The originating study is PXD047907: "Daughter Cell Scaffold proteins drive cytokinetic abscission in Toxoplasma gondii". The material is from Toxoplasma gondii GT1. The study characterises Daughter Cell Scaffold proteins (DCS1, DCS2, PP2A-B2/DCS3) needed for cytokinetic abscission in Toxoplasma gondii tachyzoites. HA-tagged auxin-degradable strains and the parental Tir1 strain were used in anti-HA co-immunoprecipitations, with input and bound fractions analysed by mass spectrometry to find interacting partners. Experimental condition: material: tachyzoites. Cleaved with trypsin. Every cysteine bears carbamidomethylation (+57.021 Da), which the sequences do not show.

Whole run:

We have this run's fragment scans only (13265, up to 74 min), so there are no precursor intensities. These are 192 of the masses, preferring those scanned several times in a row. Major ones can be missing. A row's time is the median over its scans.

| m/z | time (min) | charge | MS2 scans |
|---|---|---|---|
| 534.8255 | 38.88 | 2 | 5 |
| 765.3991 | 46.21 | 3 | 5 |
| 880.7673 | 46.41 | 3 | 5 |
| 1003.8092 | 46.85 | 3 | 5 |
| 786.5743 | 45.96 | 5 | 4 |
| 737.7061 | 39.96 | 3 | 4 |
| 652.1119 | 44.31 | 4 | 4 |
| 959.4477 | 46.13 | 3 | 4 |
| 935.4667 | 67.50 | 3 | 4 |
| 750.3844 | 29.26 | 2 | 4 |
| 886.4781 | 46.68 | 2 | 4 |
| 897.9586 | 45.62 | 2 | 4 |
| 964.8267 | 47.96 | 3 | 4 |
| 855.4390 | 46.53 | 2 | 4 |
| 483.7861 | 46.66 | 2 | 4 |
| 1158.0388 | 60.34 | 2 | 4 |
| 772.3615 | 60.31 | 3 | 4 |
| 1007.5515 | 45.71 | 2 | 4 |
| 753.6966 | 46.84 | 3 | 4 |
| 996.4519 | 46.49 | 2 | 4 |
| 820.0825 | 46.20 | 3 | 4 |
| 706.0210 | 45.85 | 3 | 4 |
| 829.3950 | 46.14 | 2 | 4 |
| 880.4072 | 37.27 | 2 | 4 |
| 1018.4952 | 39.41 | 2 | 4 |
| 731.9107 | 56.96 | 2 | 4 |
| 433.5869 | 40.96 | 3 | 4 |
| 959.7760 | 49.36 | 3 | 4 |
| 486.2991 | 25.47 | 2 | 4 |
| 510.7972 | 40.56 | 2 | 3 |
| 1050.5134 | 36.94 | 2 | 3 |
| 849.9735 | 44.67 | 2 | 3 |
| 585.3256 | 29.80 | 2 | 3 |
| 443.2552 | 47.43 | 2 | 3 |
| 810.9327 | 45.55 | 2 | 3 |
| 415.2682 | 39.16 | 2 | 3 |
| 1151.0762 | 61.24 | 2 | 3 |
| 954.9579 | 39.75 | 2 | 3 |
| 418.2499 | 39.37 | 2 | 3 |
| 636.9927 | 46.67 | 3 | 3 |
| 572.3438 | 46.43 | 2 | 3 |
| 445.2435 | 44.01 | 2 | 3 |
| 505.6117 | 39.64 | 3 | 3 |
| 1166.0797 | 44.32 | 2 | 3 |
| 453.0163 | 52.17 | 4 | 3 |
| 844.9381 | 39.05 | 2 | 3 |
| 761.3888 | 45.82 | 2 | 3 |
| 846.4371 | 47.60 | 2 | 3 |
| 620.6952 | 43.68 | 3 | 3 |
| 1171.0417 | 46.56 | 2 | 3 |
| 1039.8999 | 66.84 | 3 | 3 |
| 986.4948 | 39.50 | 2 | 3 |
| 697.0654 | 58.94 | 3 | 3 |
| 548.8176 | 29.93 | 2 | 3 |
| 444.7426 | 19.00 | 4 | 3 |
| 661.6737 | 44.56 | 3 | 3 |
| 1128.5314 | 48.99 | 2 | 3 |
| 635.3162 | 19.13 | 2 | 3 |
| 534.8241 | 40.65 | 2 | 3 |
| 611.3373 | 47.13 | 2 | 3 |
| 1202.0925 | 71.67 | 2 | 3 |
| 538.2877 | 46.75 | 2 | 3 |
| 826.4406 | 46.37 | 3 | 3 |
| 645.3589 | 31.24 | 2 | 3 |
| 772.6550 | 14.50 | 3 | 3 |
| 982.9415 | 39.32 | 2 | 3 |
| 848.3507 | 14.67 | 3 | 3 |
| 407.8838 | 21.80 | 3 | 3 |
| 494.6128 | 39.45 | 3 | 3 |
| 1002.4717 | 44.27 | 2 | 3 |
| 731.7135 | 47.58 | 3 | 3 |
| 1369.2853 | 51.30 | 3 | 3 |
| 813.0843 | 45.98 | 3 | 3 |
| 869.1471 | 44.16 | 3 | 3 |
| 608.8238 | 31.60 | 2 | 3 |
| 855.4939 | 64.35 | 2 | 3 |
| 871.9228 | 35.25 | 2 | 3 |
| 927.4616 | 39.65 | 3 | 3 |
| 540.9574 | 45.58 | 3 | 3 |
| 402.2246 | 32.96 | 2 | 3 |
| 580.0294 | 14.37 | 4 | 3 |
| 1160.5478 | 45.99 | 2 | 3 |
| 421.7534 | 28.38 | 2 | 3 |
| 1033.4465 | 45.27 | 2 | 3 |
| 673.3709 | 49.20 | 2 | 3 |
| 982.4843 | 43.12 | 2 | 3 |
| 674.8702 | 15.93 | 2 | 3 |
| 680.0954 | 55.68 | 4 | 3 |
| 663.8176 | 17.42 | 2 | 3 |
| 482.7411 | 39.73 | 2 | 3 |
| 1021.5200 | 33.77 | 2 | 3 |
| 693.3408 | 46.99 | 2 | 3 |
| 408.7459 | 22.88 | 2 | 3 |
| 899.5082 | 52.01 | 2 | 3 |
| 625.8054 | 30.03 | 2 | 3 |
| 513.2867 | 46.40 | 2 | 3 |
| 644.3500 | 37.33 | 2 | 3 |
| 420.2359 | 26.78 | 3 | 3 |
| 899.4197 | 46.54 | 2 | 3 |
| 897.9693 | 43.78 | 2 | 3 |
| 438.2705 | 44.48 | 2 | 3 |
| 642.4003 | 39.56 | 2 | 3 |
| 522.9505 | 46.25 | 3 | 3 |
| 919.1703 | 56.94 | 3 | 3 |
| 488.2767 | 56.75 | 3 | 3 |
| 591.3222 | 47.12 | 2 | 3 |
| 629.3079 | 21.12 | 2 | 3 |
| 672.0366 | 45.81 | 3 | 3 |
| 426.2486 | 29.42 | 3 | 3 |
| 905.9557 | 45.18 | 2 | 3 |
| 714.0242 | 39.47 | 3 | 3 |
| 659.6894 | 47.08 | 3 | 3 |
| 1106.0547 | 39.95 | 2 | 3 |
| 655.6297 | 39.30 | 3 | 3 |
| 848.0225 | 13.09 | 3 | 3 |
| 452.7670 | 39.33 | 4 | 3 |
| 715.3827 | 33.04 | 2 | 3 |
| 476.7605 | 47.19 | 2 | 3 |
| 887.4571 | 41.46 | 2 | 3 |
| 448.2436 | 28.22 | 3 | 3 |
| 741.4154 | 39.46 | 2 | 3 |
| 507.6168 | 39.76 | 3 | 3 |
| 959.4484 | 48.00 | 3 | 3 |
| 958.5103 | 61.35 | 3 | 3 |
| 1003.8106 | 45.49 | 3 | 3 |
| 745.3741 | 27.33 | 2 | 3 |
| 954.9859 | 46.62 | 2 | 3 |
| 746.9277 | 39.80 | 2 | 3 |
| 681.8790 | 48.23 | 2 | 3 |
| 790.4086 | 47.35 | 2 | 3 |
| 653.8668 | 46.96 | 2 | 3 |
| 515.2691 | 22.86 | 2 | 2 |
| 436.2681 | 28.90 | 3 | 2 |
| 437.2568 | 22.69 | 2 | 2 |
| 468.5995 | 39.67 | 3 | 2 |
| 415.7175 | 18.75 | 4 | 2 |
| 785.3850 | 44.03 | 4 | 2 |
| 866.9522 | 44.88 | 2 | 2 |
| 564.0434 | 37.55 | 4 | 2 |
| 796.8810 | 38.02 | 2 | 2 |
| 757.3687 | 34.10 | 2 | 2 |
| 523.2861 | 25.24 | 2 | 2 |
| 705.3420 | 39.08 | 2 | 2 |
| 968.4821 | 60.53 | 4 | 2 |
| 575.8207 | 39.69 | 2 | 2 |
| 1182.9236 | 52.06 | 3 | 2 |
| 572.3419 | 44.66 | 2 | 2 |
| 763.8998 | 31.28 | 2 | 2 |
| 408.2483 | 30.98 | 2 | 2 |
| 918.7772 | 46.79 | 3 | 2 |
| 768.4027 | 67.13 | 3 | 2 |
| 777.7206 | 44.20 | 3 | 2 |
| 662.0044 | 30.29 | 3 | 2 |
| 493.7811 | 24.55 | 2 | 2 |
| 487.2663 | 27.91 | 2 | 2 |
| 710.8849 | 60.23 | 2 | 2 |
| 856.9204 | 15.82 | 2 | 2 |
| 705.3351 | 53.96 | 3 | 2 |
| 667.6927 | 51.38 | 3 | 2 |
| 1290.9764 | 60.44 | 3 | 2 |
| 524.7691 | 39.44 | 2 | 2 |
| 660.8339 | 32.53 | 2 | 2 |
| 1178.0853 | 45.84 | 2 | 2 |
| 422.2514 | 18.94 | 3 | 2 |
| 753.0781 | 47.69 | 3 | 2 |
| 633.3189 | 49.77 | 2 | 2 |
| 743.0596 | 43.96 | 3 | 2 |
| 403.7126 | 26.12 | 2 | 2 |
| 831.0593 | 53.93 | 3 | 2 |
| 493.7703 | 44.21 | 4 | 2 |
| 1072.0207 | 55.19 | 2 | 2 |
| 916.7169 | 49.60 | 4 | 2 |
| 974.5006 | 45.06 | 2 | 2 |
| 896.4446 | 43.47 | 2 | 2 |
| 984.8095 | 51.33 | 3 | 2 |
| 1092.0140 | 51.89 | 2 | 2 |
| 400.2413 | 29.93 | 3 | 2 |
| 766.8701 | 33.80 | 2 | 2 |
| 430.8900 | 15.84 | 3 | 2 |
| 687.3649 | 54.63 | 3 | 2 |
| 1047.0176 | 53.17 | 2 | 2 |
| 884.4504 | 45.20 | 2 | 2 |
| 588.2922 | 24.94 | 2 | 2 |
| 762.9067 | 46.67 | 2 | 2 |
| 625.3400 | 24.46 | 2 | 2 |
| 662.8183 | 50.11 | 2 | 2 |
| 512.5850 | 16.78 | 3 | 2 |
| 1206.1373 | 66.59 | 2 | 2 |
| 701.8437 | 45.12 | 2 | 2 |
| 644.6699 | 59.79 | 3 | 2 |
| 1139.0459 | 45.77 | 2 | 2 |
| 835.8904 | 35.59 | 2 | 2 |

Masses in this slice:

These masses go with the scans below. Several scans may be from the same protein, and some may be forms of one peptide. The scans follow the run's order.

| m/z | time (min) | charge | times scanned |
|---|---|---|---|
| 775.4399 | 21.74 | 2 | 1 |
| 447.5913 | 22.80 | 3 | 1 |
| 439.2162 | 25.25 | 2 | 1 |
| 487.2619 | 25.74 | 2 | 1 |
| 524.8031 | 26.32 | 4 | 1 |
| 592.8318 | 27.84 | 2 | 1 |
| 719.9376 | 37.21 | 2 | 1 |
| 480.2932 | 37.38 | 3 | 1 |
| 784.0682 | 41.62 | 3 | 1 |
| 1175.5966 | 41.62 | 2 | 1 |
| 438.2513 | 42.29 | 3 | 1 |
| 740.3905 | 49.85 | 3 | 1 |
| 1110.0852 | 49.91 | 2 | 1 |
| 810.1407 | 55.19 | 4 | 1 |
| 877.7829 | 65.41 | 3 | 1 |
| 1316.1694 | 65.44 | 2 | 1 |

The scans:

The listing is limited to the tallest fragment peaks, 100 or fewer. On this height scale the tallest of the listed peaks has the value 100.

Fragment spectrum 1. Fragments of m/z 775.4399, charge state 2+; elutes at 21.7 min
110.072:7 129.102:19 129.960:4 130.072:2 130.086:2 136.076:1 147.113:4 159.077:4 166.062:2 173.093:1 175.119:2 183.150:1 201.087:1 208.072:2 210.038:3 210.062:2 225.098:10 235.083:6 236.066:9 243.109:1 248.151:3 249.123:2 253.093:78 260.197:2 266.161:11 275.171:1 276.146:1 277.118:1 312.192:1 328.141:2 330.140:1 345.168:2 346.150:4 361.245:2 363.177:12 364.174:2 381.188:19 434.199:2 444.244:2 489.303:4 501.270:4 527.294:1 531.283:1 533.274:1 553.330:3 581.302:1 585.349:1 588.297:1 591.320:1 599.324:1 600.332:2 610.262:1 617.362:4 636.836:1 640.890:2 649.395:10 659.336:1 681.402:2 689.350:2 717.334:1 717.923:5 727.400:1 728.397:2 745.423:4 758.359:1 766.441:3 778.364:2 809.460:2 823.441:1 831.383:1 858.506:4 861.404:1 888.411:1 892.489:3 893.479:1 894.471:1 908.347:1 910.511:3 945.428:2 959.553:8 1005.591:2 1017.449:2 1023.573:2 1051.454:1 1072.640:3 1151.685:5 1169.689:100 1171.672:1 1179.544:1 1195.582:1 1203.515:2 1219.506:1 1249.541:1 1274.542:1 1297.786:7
Best match: DHKPITLQQGATLK, probability 99%
Peak annotations: immonium H at 110.072, y1-H2O at 129.102, y1-NH3 at 130.086, y1 at 147.113, internal AT at 173.093, a2 at 225.098, b2-H2O at 235.083, b2 at 253.093, y2 at 260.197, internal HK at 266.161, internal PIT at 312.192, y3 at 361.245, b3-H2O at 363.177, b3 at 381.188, y5 at 489.303, y11 2+ at 585.349, b5 at 591.320, y6-NH3 at 600.332, y6 at 617.362, b12-H2O 2+ at 636.836, y12 2+ at 649.395, y13 2+ at 717.923, y7-NH3 at 728.397, y7 at 745.423, precursor-H2O 2+ at 766.441, y8 at 858.506, y9 at 959.553, y10 at 1072.640, y11-H2O at 1151.685, y11 at 1169.689, y12 at 1297.786

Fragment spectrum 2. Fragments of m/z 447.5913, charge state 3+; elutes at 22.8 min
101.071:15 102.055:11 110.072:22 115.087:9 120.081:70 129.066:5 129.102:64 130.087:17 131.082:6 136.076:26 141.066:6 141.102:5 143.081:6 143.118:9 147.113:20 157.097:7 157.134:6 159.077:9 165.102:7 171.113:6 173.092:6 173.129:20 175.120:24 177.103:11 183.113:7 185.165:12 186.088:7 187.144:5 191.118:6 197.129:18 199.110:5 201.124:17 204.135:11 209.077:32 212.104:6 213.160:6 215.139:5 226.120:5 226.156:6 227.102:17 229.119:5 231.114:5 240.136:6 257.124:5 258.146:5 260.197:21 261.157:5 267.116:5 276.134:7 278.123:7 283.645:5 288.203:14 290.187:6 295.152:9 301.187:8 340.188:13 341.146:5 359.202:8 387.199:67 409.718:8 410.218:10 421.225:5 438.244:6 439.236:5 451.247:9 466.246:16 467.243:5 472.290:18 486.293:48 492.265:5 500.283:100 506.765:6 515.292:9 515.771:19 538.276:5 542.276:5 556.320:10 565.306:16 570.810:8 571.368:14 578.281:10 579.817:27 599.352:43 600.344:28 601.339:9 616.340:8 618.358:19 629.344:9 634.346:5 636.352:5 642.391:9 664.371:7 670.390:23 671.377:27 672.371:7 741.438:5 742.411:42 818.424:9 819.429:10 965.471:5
Best match: RTEIVAANPELK, probability 99%
Peak annotations: immonium E at 102.055, y1-H2O at 129.102, y1-NH3 at 130.087, y1 at 147.113, internal AAN at 257.124, y2 at 260.197, internal PEL at 340.188, internal NPE at 341.146, a3 at 359.202, b3 at 387.199, a4 at 472.290, y4 at 486.293, b4 at 500.283, b5 at 599.352, a6 at 642.391, b6 at 670.390, y6 at 671.377, y7 at 742.411

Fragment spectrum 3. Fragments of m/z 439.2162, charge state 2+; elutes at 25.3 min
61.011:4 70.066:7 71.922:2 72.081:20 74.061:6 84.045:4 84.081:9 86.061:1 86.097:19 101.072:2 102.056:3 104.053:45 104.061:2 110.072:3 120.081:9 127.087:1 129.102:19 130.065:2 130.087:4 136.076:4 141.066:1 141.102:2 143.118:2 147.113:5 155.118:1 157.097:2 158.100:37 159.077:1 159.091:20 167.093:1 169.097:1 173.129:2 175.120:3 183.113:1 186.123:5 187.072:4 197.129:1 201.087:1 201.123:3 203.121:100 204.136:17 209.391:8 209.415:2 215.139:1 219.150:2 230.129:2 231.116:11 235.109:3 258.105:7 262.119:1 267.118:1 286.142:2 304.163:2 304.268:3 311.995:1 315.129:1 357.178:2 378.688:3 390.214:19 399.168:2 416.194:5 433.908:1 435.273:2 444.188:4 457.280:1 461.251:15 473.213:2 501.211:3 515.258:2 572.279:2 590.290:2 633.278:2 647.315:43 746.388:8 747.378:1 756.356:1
Best match: MVGEAWGK, probability 99%
Peak annotations: immonium V at 72.081, immonium E-H2O at 84.045, immonium K-NH3 at 84.081, immonium E at 102.056, immonium M at 104.053, y1-H2O at 129.102, y1-NH3 at 130.087, y1 at 147.113, internal VG at 157.097, internal GE-CO at 159.077, immonium W at 159.091, y2-H2O at 186.123, internal GE at 187.072, internal EA at 201.087, a2 at 203.121, y2 at 204.136, b2 at 231.116, internal VGE at 286.142, internal VGEA at 357.178, y3 at 390.214, b4-H2O at 399.168, internal GEAW at 444.188, y4 at 461.251, y5-H2O at 572.279, y5 at 590.290, y6 at 647.315, y7 at 746.388

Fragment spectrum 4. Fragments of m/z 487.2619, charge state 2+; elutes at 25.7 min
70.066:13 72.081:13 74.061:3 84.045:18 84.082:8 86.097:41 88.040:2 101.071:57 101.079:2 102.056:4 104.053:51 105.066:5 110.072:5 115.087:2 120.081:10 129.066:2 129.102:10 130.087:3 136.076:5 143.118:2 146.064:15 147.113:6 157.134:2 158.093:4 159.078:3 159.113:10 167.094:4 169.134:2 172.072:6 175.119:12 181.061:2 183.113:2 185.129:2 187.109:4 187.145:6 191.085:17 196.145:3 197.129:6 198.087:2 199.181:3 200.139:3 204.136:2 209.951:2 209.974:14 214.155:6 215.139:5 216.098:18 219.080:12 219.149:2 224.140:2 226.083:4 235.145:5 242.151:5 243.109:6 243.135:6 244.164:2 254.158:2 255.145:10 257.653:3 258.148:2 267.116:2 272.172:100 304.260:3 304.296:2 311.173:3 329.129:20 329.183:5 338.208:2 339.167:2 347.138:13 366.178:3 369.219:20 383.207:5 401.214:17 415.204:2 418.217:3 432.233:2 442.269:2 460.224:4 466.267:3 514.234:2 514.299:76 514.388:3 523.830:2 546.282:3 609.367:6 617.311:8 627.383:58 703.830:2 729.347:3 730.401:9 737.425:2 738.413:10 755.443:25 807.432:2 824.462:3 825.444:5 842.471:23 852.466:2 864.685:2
Best match: MSQILEPR, probability 99%
Peak annotations: immonium P at 70.066, immonium E-H2O at 84.045, immonium L/I at 86.097, immonium Q at 101.071, immonium E at 102.056, immonium M at 104.053, y1-NH3 at 158.093, y1 at 175.119, a2 at 191.085, internal SQ-H2O at 198.087, internal QI-CO at 214.155, internal LE-CO at 215.139, internal SQ at 216.098, b2 at 219.080, internal QI at 242.151, internal LE at 243.135, y2-NH3 at 255.145, y4 2+ at 257.653, y2 at 272.172, internal SQI-H2O at 311.173, b3-H2O at 329.129, internal SQI at 329.183, b3 at 347.138, y6-H2O 2+ at 369.219, y3-H2O at 383.207, y3 at 401.214, internal SQIL at 442.269, b4 at 460.224, y4 at 514.299, y5-H2O at 609.367, y5 at 627.383, y6-H2O at 737.425, y6-NH3 at 738.413, y6 at 755.443, y7-H2O at 824.462, y7-NH3 at 825.444, y7 at 842.471

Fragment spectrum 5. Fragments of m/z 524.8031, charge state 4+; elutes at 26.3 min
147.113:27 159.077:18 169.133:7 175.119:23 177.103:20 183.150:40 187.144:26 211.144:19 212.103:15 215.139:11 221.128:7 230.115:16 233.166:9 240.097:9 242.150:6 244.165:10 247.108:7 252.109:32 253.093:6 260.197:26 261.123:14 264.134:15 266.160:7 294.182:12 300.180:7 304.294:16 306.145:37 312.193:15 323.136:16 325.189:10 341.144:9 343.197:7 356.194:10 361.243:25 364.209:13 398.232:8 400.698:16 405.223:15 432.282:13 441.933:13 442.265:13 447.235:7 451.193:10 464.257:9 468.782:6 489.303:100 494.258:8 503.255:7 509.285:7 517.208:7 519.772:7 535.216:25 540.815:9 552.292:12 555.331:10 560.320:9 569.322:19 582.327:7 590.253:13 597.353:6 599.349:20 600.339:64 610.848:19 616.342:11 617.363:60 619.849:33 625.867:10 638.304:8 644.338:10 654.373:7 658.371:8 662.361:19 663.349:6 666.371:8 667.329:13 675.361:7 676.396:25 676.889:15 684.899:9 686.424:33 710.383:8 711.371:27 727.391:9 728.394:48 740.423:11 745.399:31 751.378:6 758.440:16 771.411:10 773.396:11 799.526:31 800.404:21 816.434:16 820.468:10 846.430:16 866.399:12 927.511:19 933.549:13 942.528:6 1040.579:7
Against scan 1, this peptide measures about 546.32 Da heavier. Shared peaks include that scan's y1, y2, y3, y5 and y6. Shifted by that mass: that scan's b3 to 927.511 (b8 here).
Best match: TGFLKDHKPITLQQGATLK, probability 99%
Peak annotations: y1 at 147.113, b2 at 159.077, internal GAT-H2O at 212.103, internal GAT at 230.115, y2 at 260.197, internal PIT-H2O at 294.182, y6-H2O 2+ at 300.180, b3 at 306.145, internal PIT at 312.193, internal TLQ-H2O at 325.189, internal TLQ at 343.197, y3 at 361.243, y7-H2O 2+ at 364.209, y4 at 432.282, b8 2+ at 464.257, y5 at 489.303, internal KDHK at 509.285, b10-H2O 2+ at 560.320, b10 2+ at 569.322, y6-H2O at 599.349, y6-NH3 at 600.339, b11-H2O 2+ at 610.848, y6 at 617.363, b11 2+ at 619.849, b6-H2O at 644.338, b12 2+ at 676.396, y7-NH3 at 728.394, b13 2+ at 740.423, b8 at 927.511, y9-NH3 at 942.528

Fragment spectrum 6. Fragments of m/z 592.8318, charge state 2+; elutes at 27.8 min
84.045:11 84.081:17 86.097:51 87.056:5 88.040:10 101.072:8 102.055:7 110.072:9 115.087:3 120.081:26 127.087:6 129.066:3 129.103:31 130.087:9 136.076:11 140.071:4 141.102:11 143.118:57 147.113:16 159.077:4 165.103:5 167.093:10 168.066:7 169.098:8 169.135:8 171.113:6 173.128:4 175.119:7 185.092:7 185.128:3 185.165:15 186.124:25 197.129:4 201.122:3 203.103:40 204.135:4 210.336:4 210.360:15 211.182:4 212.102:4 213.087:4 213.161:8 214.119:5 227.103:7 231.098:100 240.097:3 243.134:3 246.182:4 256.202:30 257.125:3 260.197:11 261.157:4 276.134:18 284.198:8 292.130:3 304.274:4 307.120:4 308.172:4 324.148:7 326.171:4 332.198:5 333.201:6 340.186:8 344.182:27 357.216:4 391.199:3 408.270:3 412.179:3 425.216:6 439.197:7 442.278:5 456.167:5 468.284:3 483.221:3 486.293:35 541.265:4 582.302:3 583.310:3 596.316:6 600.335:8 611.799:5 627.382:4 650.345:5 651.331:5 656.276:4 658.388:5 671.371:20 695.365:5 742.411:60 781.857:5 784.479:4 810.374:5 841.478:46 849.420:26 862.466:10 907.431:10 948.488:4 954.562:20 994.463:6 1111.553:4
Relative to scan 2, this peptide measures about 156.10 Da lighter. Shared peaks include that scan's y1, y2, y4, y6 and y7. Shifted by that mass: that scan's b3 to 231.098 (b2 here), b4 to 344.182 (b3 here).
Best match: TEIVAANPELK, probability 99%
Peak annotations: immonium E-H2O at 84.045, immonium K-NH3 at 84.081, immonium L/I at 86.097, immonium N at 87.056, immonium E at 102.055, y1-H2O at 129.103, y1-NH3 at 130.087, internal VA-CO at 143.118, y1 at 147.113, internal VA at 171.113, internal IV-CO at 185.165, a2 at 203.103, internal NP at 212.102, b2-H2O at 213.087, internal IV at 213.161, internal PE at 227.103, b2 at 231.098, internal EI at 243.134, internal AAN at 257.125, y2 at 260.197, internal IVA at 284.198, b3-H2O at 326.171, internal PEL at 340.186, b3 at 344.182, y4-H2O at 468.284, y4 at 486.293, y5-NH3 at 583.310, y5 at 600.335, y6 at 671.371, y7 at 742.411, y8 at 841.478, y9 at 954.562

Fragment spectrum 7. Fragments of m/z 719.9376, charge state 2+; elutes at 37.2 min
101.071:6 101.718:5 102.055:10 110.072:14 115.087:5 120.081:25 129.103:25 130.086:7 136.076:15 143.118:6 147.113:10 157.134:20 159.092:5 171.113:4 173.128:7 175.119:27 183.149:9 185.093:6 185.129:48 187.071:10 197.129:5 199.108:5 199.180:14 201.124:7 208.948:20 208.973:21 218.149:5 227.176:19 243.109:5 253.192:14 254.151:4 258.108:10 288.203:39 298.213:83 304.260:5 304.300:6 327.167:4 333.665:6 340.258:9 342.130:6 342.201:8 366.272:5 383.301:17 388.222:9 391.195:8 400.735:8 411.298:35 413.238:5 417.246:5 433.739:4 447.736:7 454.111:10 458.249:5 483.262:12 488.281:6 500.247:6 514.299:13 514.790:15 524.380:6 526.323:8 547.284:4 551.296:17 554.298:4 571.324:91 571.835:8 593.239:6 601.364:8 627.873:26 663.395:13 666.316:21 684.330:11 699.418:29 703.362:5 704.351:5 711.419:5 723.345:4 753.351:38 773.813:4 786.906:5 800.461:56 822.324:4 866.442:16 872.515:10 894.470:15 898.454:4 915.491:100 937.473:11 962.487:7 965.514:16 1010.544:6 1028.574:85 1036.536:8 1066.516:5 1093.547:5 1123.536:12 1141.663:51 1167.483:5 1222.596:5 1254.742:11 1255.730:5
Best match: LAILLDTKGPEIR, probability 99%
Peak annotations: immonium E at 102.055, a2 at 157.134, y1 at 175.119, b2 at 185.129, internal IL-CO at 199.180, internal IL at 227.176, y2 at 288.203, b3 at 298.213, internal ILL at 340.258, internal LLD at 342.201, a4 at 383.301, y7 2+ at 400.735, b4 at 411.298, y3 at 417.246, y8 2+ at 458.249, y4 at 514.299, y9 2+ at 514.790, b5 at 524.380, y5-NH3 at 554.298, y5 at 571.324, y11 2+ at 627.873, y12 2+ at 663.395, y6 at 699.418, precursor-NH3 2+ at 711.419, y7 at 800.461, y8 at 915.491, y9 at 1028.574, y10 at 1141.663, y11 at 1254.742

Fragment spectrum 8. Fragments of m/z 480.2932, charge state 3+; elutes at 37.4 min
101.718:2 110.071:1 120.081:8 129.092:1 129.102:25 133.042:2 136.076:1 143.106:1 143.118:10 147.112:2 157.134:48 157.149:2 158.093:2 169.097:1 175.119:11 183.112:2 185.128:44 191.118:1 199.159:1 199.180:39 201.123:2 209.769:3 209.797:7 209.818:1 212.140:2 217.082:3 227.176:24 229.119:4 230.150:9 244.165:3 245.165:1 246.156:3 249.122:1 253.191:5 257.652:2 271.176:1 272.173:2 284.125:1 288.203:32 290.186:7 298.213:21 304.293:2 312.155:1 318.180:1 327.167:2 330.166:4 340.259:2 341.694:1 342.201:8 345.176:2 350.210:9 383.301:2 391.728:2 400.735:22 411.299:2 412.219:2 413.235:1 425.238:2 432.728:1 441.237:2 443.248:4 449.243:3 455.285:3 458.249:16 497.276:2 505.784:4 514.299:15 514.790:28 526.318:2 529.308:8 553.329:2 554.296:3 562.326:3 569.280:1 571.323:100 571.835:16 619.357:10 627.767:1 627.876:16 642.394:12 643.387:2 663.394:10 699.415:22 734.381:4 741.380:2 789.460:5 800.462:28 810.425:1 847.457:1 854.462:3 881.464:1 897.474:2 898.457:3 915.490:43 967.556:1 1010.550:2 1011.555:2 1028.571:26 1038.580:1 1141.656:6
Same neutral mass as scan 7, in a different charge state and at about the same time. The peaks in common include that scan's y7 2+, y8, y8 2+, y9, y9 2+, y10, y11 2+ and y12 2+.
Best match: LAILLDTKGPEIR, probability 99%
Peak annotations: a2 at 157.134, y1-NH3 at 158.093, y1 at 175.119, b2 at 185.128, internal IL-CO at 199.180, internal LD-CO at 201.123, internal TK-H2O at 212.140, internal DT at 217.082, internal IL at 227.176, internal LD at 229.119, internal TK at 230.150, y4 2+ at 257.652, y2-NH3 at 271.176, internal GPE at 284.125, y2 at 288.203, b3 at 298.213, internal LDT-H2O at 312.155, internal DTK-H2O at 327.167, internal LDT at 330.166, internal ILL at 340.259, y6-NH3 2+ at 341.694, internal LLD at 342.201, internal DTK at 345.176, y6 2+ at 350.210, a4 at 383.301, y7-H2O 2+ at 391.728, y7 2+ at 400.735, b4 at 411.299, internal KGPE at 412.219, internal LLDT at 443.248, y8-H2O 2+ at 449.243, internal ILLD at 455.285, y8 2+ at 458.249, y4-NH3 at 497.276, y9-H2O 2+ at 505.784, y4 at 514.299, y9 2+ at 514.790, y5-NH3 at 554.296, y10-H2O 2+ at 562.326, y5 at 571.323, y11-NH3 2+ at 619.357, y11 2+ at 627.876, y12 2+ at 663.394, y6 at 699.415, y7 at 800.462, y8-H2O at 897.474, y8-NH3 at 898.457, y8 at 915.490, y9-NH3 at 1011.555, y9 at 1028.571, y10 at 1141.656

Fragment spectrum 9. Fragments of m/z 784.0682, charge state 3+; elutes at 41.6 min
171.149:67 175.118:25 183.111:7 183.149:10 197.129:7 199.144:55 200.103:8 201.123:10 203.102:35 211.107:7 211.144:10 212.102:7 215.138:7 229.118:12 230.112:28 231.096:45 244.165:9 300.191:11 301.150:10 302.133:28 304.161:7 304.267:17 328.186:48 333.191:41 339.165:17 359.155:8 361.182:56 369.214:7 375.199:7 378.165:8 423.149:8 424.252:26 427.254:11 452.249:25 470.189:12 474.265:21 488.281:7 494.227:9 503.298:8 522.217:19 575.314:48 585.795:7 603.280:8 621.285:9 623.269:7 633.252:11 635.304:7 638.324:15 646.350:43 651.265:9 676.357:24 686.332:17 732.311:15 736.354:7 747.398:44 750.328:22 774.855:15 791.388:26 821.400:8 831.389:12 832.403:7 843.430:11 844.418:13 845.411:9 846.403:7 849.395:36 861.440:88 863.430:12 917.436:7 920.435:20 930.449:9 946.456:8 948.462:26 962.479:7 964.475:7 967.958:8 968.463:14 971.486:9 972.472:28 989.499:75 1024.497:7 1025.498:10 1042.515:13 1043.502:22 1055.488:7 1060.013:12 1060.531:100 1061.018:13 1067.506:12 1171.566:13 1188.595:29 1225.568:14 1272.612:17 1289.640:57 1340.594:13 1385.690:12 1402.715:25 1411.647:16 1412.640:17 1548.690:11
Best match: VVEVGSDYVITQAQNTATIGER, probability 99%
Peak annotations: a2 at 171.149, y1 at 175.118, internal IT-H2O at 197.129, b2 at 199.144, internal QA at 200.103, internal VE-CO at 201.123, internal VE-H2O at 211.107, internal TQ-H2O at 212.102, internal IT at 215.138, internal VE at 229.118, internal TQ at 230.112, a3 at 300.191, internal TQA at 301.150, y2 at 304.161, b3 at 328.186, internal VGSD at 359.155, y3 at 361.182, internal DYV at 378.165, internal GSDY at 423.149, b4 at 427.254, y4 at 474.265, y5 at 575.314, y11-H2O 2+ at 585.795, y6 at 646.350, b7 at 686.332, y7 at 747.398, a8 at 821.400, b8-H2O at 831.389, y8-H2O at 843.430, y8-NH3 at 844.418, b8 at 849.395, y8 at 861.440, b9-H2O at 930.449, b9 at 948.462, y18 2+ at 962.479, y9-H2O at 971.486, y9-NH3 at 972.472, y9 at 989.499, y10-H2O at 1042.515, y10-NH3 at 1043.502, y10 at 1060.531, y11-NH3 at 1171.566, y11 at 1188.595, y12-NH3 at 1272.612, y12 at 1289.640, y13-NH3 at 1385.690, y13 at 1402.715

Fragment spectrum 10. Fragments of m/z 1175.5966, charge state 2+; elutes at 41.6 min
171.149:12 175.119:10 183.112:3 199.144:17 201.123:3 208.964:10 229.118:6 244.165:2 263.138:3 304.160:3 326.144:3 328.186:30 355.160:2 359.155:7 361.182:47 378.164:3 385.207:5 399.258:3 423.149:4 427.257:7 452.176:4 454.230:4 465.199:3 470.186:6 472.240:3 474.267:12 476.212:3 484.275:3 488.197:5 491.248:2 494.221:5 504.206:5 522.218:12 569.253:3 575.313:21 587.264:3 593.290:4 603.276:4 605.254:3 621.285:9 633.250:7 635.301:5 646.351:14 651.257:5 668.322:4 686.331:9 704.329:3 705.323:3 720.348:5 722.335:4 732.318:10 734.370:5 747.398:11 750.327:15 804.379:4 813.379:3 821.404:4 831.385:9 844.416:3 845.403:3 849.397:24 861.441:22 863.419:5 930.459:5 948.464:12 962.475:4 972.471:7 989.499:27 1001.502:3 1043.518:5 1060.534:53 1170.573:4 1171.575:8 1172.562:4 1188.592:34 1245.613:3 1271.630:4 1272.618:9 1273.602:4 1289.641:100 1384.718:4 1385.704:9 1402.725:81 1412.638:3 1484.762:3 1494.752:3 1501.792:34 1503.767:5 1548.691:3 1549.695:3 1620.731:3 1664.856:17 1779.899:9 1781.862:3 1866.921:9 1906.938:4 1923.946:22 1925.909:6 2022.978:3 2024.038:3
Same neutral mass as scan 9, in a different charge state and at about the same time. The peaks in common include that scan's y7, y8, y9, y10, y11, y12, y13 and y18 2+.
Best match: VVEVGSDYVITQAQNTATIGER, probability 99%
Peak annotations: a2 at 171.149, y1 at 175.119, b2 at 199.144, internal VE-CO at 201.123, internal VE at 229.118, internal YV at 263.138, y2 at 304.160, b3 at 328.186, internal VGSD at 359.155, y3 at 361.182, internal DYV at 378.164, internal VEVG at 385.207, a4 at 399.258, internal GSDY at 423.149, b4 at 427.257, internal SDYV at 465.199, y4 at 474.267, b5 at 484.275, internal DYVI at 491.248, y5 at 575.313, y6 at 646.351, b7-H2O at 668.322, b7 at 686.331, y7 at 747.398, a8 at 821.404, b8-H2O at 831.385, y8-NH3 at 844.416, b8 at 849.397, y8 at 861.441, b9-H2O at 930.459, b9 at 948.464, y18 2+ at 962.475, y9-NH3 at 972.471, y9 at 989.499, y10-NH3 at 1043.518, y10 at 1060.534, y11-H2O at 1170.573, y11-NH3 at 1171.575, y11 at 1188.592, y12-H2O at 1271.630, y12-NH3 at 1272.618, y12 at 1289.641, y13-H2O at 1384.718, y13-NH3 at 1385.704, y13 at 1402.725, y14-NH3 at 1484.762, y14 at 1501.792, y15 at 1664.856, y17 at 1866.921, y18 at 1923.946

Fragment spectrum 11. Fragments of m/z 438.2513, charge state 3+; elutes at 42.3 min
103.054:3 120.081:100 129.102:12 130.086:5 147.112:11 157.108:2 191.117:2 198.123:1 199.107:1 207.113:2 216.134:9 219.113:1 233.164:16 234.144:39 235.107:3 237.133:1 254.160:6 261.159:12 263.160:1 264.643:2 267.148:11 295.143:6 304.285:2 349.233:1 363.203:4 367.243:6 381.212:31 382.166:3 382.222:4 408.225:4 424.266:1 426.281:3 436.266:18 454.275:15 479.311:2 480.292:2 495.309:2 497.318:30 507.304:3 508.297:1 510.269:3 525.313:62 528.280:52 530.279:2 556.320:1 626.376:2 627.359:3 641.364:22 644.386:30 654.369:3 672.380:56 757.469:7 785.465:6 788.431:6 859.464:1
Best match: RPLSAFIFFSK, probability 99%
Peak annotations: immonium F at 120.081, y1-H2O at 129.102, y1-NH3 at 130.086, y1 at 147.112, internal AF-CO at 191.117, internal FS-CO at 207.113, y2-H2O at 216.134, internal AF at 219.113, internal FI-CO at 233.164, y2 at 234.144, internal FS at 235.107, b2-NH3 at 237.133, b2 at 254.160, internal FI at 261.159, b5 2+ at 263.160, y4 2+ at 264.643, internal FF-CO at 267.148, internal FF at 295.143, b3-H2O at 349.233, y3-H2O at 363.203, b3 at 367.243, y3 at 381.212, internal FIF at 408.225, a4 at 426.281, b4-H2O at 436.266, b4 at 454.275, a5 at 497.318, b5-H2O at 507.304, y4-H2O at 510.269, b5 at 525.313, y4 at 528.280, y5 at 641.364, a6 at 644.386, b6-H2O at 654.369, b6 at 672.380, a7 at 757.469, b7 at 785.465, y6 at 788.431, y7 at 859.464

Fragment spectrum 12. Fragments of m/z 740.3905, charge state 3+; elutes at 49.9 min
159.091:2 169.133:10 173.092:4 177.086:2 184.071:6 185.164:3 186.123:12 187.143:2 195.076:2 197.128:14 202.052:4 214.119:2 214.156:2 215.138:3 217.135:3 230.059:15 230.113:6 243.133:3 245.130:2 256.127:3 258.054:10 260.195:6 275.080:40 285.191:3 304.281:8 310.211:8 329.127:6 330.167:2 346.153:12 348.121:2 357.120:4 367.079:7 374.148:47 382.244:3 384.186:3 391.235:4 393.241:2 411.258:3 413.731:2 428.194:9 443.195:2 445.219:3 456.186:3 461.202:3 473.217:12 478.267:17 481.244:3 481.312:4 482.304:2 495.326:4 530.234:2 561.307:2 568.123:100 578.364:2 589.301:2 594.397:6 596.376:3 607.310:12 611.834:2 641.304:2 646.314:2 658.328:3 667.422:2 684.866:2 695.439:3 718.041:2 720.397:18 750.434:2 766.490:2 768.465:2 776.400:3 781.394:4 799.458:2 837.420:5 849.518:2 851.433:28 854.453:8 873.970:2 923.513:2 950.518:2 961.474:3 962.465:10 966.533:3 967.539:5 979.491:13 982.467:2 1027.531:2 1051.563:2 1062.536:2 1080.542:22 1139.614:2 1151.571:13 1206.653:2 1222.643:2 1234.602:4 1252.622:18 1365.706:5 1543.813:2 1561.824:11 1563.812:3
Best match: CNVVGKPVITATQMLESMIK, probability 99%
Peak annotations: internal PV-CO at 169.133, internal TA at 173.092, internal GK at 186.123, internal IT-CO at 187.143, internal PV at 197.128, internal NV at 214.119, internal IT at 215.138, internal ML-CO at 217.135, internal TQ at 230.113, internal LE at 243.133, internal ML at 245.130, b2-NH3 at 258.054, y2 at 260.195, b2 at 275.080, internal VGK at 285.191, internal PVI at 310.211, internal LES at 330.167, a3 at 346.153, internal ESM at 348.121, b3-NH3 at 357.120, b3 at 374.148, internal VGKP at 382.244, y3 at 391.235, internal PVIT at 411.258, a4 at 445.219, b4-NH3 at 456.186, internal MLES at 461.202, b4 at 473.217, y4 at 478.267, y8-H2O 2+ at 481.244, b5 at 530.234, b11-H2O 2+ at 561.307, y5-H2O at 589.301, y5 at 607.310, b12-H2O 2+ at 611.834, b6-NH3 at 641.304, b6 at 658.328, b13 2+ at 684.866, y6 at 720.397, b8-NH3 at 837.420, y7 at 851.433, b8 at 854.453, y16 2+ at 873.970, y17 2+ at 923.513, y8-H2O at 961.474, y8-NH3 at 962.465, b9 at 967.539, y8 at 979.491, b10-NH3 at 1051.563, y9-H2O at 1062.536, y9 at 1080.542, b11 at 1139.614, y10 at 1151.571, y11-H2O at 1234.602, y11 at 1252.622, y12 at 1365.706, y14-H2O at 1543.813, y14 at 1561.824

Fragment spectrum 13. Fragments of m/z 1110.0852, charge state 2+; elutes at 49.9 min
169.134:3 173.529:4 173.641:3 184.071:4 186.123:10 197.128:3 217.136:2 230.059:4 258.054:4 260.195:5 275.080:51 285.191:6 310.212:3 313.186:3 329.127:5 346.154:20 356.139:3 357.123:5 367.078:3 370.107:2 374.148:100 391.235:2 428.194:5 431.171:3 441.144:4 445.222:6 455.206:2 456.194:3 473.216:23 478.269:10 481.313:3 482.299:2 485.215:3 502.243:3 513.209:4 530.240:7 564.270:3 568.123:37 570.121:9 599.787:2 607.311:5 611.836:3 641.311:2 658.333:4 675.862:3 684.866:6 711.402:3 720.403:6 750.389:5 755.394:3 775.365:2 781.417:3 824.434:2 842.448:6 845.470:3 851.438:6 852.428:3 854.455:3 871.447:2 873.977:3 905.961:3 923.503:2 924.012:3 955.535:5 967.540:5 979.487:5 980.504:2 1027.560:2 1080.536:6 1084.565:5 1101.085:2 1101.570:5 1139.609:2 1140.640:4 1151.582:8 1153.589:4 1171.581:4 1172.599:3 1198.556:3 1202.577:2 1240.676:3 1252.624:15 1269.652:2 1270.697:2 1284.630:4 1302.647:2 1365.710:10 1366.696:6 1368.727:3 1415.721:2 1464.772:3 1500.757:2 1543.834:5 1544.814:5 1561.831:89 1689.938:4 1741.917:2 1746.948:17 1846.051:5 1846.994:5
The same neutral mass as scan 12, in a different charge state and at about the same time. Shared peaks include that scan's y8, y9, y10, y11, y12, y14, y16 2+ and y17 2+.
Best match: CNVVGKPVITATQMLESMIK, probability 99%
Peak annotations: internal PV-CO at 169.134, internal GK at 186.123, internal PV at 197.128, b2-NH3 at 258.054, y2 at 260.195, b2 at 275.080, internal VGK at 285.191, internal PVI at 310.212, internal NVV at 313.186, a3 at 346.154, b3-H2O at 356.139, b3-NH3 at 357.123, b3 at 374.148, y3 at 391.235, a4 at 445.222, b4-H2O at 455.206, b4-NH3 at 456.194, b4 at 473.216, y4 at 478.269, internal PVITA at 482.299, a5 at 502.243, b5-NH3 at 513.209, b5 at 530.240, y5 at 607.311, b12-H2O 2+ at 611.836, b6-NH3 at 641.311, b6 at 658.333, b13-H2O 2+ at 675.862, b13 2+ at 684.866, y6 at 720.403, b14 2+ at 750.389, b7 at 755.394, y14 2+ at 781.417, y15 2+ at 845.470, y7 at 851.438, b8 at 854.455, b16 2+ at 871.447, y16 2+ at 873.977, b17-H2O 2+ at 905.961, y17 2+ at 923.503, y17 2+ iso1 at 924.012, b9 at 967.540, y8 at 979.487, b18 2+ at 980.504, y9 at 1080.536, precursor-H2O 2+ at 1101.085, precursor-NH3 2+ at 1101.570, b11 at 1139.609, y10 at 1151.582, b12 at 1240.676, y11 at 1252.624, y12 at 1365.710, b13 at 1368.727, y13 at 1464.772, y14-H2O at 1543.834, y14-NH3 at 1544.814, y14 at 1561.831, y15 at 1689.938, b16 at 1741.917, y16 at 1746.948

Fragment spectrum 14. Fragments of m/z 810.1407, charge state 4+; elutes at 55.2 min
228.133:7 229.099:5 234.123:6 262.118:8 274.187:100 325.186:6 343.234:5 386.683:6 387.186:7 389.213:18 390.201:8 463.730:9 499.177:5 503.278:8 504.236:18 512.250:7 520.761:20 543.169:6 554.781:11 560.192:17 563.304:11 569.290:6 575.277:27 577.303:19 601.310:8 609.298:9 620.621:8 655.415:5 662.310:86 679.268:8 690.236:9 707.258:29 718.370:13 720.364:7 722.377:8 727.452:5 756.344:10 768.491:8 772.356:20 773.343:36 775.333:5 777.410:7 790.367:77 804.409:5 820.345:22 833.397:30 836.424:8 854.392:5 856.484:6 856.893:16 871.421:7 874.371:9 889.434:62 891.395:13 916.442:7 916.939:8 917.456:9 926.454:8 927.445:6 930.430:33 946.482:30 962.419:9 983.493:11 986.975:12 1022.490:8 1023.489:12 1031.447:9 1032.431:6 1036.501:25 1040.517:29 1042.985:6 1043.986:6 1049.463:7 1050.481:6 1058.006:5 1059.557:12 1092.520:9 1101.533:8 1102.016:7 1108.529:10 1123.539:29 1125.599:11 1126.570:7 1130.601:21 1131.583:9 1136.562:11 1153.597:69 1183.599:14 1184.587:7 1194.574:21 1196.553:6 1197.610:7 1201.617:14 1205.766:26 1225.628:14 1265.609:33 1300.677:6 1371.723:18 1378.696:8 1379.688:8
Best match: DKHDILNFGIPMGCNFIAASFVQSADDVR, probability 99%
Peak annotations: internal LN at 228.133, internal PM at 229.099, internal NF-CO at 234.123, internal NF at 262.118, y2 at 274.187, y7-H2O 2+ at 386.683, y3 at 389.213, y4 at 504.236, b9-NH3 2+ at 512.250, b9 2+ at 520.761, internal PMGCN at 560.192, y5 at 575.277, b10 2+ at 577.303, b5 at 609.298, b16 3+ at 620.621, y6 at 662.310, internal PMGCNF at 707.258, b6 at 722.377, y7-H2O at 772.356, y7-NH3 at 773.343, y7 at 790.367, b7 at 836.424, b15 2+ at 856.893, y8-H2O at 871.421, y8 at 889.434, b16 2+ at 930.430, b8 at 983.493, b17 2+ at 986.975, b18 2+ at 1022.490, b9-NH3 at 1023.489, y9 at 1036.501, b9 at 1040.517, y19 2+ at 1042.985, b19 2+ at 1058.006, b20-H2O 2+ at 1092.520, b20 2+ at 1101.533, y10 at 1123.539, a10 at 1125.599, b10-NH3 at 1136.562, b10 at 1153.597, y11 at 1194.574, y12 at 1265.609, y13 at 1378.696, y13 iso1 at 1379.688
Probably mixed in: KLMQLLEEDTVAILDSQLNEK (3+, m/z 810.76): y3 at 390.201, y4 at 503.278, y6 at 718.370, b6 at 727.452, y7 at 833.397, y8 at 946.482, y10 at 1130.601, b10 at 1201.617, b11 at 1300.677, b12 at 1371.723

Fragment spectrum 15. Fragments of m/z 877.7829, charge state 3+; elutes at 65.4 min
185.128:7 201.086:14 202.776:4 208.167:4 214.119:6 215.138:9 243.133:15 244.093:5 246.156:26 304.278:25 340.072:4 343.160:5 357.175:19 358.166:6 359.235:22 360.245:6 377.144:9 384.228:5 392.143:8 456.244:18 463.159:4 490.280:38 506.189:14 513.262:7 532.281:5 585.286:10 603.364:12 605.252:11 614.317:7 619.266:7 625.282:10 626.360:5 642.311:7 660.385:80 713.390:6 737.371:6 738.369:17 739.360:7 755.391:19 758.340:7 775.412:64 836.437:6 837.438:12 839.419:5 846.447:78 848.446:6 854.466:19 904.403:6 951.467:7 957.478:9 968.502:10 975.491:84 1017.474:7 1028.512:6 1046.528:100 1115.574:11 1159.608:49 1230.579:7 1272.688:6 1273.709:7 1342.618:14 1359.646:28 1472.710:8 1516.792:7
Best match: IENVEGLVNFDEILAEADGIMIAR, probability 99%
Peak annotations: internal LA at 185.128, internal AE at 201.086, internal NV at 214.119, a2 at 215.138, b2 at 243.133, internal EN at 244.093, y2 at 246.156, internal ENV at 343.160, b3 at 357.175, y3 at 359.235, internal NFD at 377.144, internal FDE at 392.143, b4 at 456.244, y4 at 490.280, internal NFDE at 506.189, b5 at 585.286, y5 at 603.364, a6 at 614.317, b6-NH3 at 625.282, b6 at 642.311, y6 at 660.385, b7-NH3 at 738.369, b7 at 755.391, y7 at 775.412, b8-NH3 at 837.438, y8 at 846.447, b8 at 854.466, b9-NH3 at 951.467, y9-H2O at 957.478, b9 at 968.502, y9 at 975.491, y10-H2O at 1028.512, y10 at 1046.528, b10 at 1115.574, y11 at 1159.608, y12 at 1272.688, b12-NH3 at 1342.618, b12 at 1359.646, b13 at 1472.710

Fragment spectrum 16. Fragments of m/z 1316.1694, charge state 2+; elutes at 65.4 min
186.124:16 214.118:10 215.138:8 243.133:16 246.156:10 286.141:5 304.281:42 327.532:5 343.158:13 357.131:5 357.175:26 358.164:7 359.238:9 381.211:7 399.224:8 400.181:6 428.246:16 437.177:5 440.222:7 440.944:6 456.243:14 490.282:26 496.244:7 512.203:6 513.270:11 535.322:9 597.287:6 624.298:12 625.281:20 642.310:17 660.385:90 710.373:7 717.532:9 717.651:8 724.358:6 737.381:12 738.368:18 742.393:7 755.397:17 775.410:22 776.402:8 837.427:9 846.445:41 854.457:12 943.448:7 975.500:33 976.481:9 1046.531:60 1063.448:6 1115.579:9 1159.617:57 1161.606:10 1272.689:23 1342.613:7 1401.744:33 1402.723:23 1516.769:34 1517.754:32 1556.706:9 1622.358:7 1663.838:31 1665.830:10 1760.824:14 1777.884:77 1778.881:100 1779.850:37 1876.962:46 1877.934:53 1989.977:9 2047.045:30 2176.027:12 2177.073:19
Same neutral mass as scan 15, at another charge and at about the same time. The peaks in common include scan 15's y4, y6, y7, y8, y9, y10, y11 and y12.
Best match: IENVEGLVNFDEILAEADGIMIAR, probability 99%
Peak annotations: internal NV-CO at 186.124, internal NV at 214.118, a2 at 215.138, b2 at 243.133, y2 at 246.156, internal VEG at 286.141, b3 at 357.175, internal DEI at 358.164, y3 at 359.238, internal VEGL at 399.224, internal NVEG at 400.181, b4 at 456.243, y4 at 490.282, b6-H2O at 624.298, b6-NH3 at 625.281, b6 at 642.310, y6 at 660.385, b7-H2O at 737.381, b7-NH3 at 738.368, b7 at 755.397, y7 at 775.410, b8-NH3 at 837.427, y8 at 846.445, b8 at 854.457, y9 at 975.500, y10 at 1046.531, b10 at 1115.579, y11 at 1159.617, y12 at 1272.689, b12-NH3 at 1342.613, y13 at 1401.744, y14 at 1516.769, y15 at 1663.838, y16-NH3 at 1760.824, y16 at 1777.884, y16 iso1 at 1778.881, y17 at 1876.962, y19 at 2047.045

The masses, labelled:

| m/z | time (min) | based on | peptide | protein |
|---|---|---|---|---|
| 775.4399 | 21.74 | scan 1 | DHKPITLQQGATLK | Pyruvate kinase (A0A125YPV3) |
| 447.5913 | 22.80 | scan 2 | RTEIVAANPELK | HMG (High mobility group) box domain-containing protein (S7UXH0) |
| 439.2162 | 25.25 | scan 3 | MVGEAWGK | HMG (High mobility group) box domain-containing protein (S7UXH0) |
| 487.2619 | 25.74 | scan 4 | MSQILEPR | Pyruvate kinase (A0A125YPV3) |
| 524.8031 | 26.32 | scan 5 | TGFLKDHKPITLQQGATLK | Pyruvate kinase (A0A125YPV3) |
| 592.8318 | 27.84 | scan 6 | TEIVAANPELK | HMG (High mobility group) box domain-containing protein (S7UXH0) |
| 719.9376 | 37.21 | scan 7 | LAILLDTKGPEIR | Pyruvate kinase (A0A125YPV3) |
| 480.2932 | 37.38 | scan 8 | LAILLDTKGPEIR | Pyruvate kinase (A0A125YPV3) |
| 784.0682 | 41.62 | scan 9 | VVEVGSDYVITQAQNTATIGER | Pyruvate kinase (A0A125YPV3) |
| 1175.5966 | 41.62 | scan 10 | VVEVGSDYVITQAQNTATIGER | Pyruvate kinase (A0A125YPV3) |
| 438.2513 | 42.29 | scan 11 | RPLSAFIFFSK | a variant or close relative of HMG (High mobility group) box domain-containing protein (S7UXH0) |
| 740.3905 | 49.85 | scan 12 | CNVVGKPVITATQMLESMIK | Pyruvate kinase (A0A125YPV3) |
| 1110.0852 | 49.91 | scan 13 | CNVVGKPVITATQMLESMIK | Pyruvate kinase (A0A125YPV3) |
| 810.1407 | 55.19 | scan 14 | DKHDILNFGIPMGCNFIAASFVQSADDVR | Pyruvate kinase (A0A125YPV3) |
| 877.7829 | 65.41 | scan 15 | IENVEGLVNFDEILAEADGIMIAR | Pyruvate kinase (A0A125YPV3) |
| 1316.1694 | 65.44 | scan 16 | IENVEGLVNFDEILAEADGIMIAR | Pyruvate kinase (A0A125YPV3) |

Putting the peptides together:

- Scans 1, 4, 5, 7, 8, 9, 10, 12, 13, 14, 15 and 16: 8 peptides of Pyruvate kinase (TGGT1_256760, A0A125YPV3). These scans cover residues 41-48, 116-147, 189-210, 229-257, 276-299 and 322-341 of its 531 residues.
- Scans 2, 3, 6 and 11: 4 peptides of HMG (High mobility group) box domain-containing protein (TGGT1_263720, S7UXH0) or of its close relatives.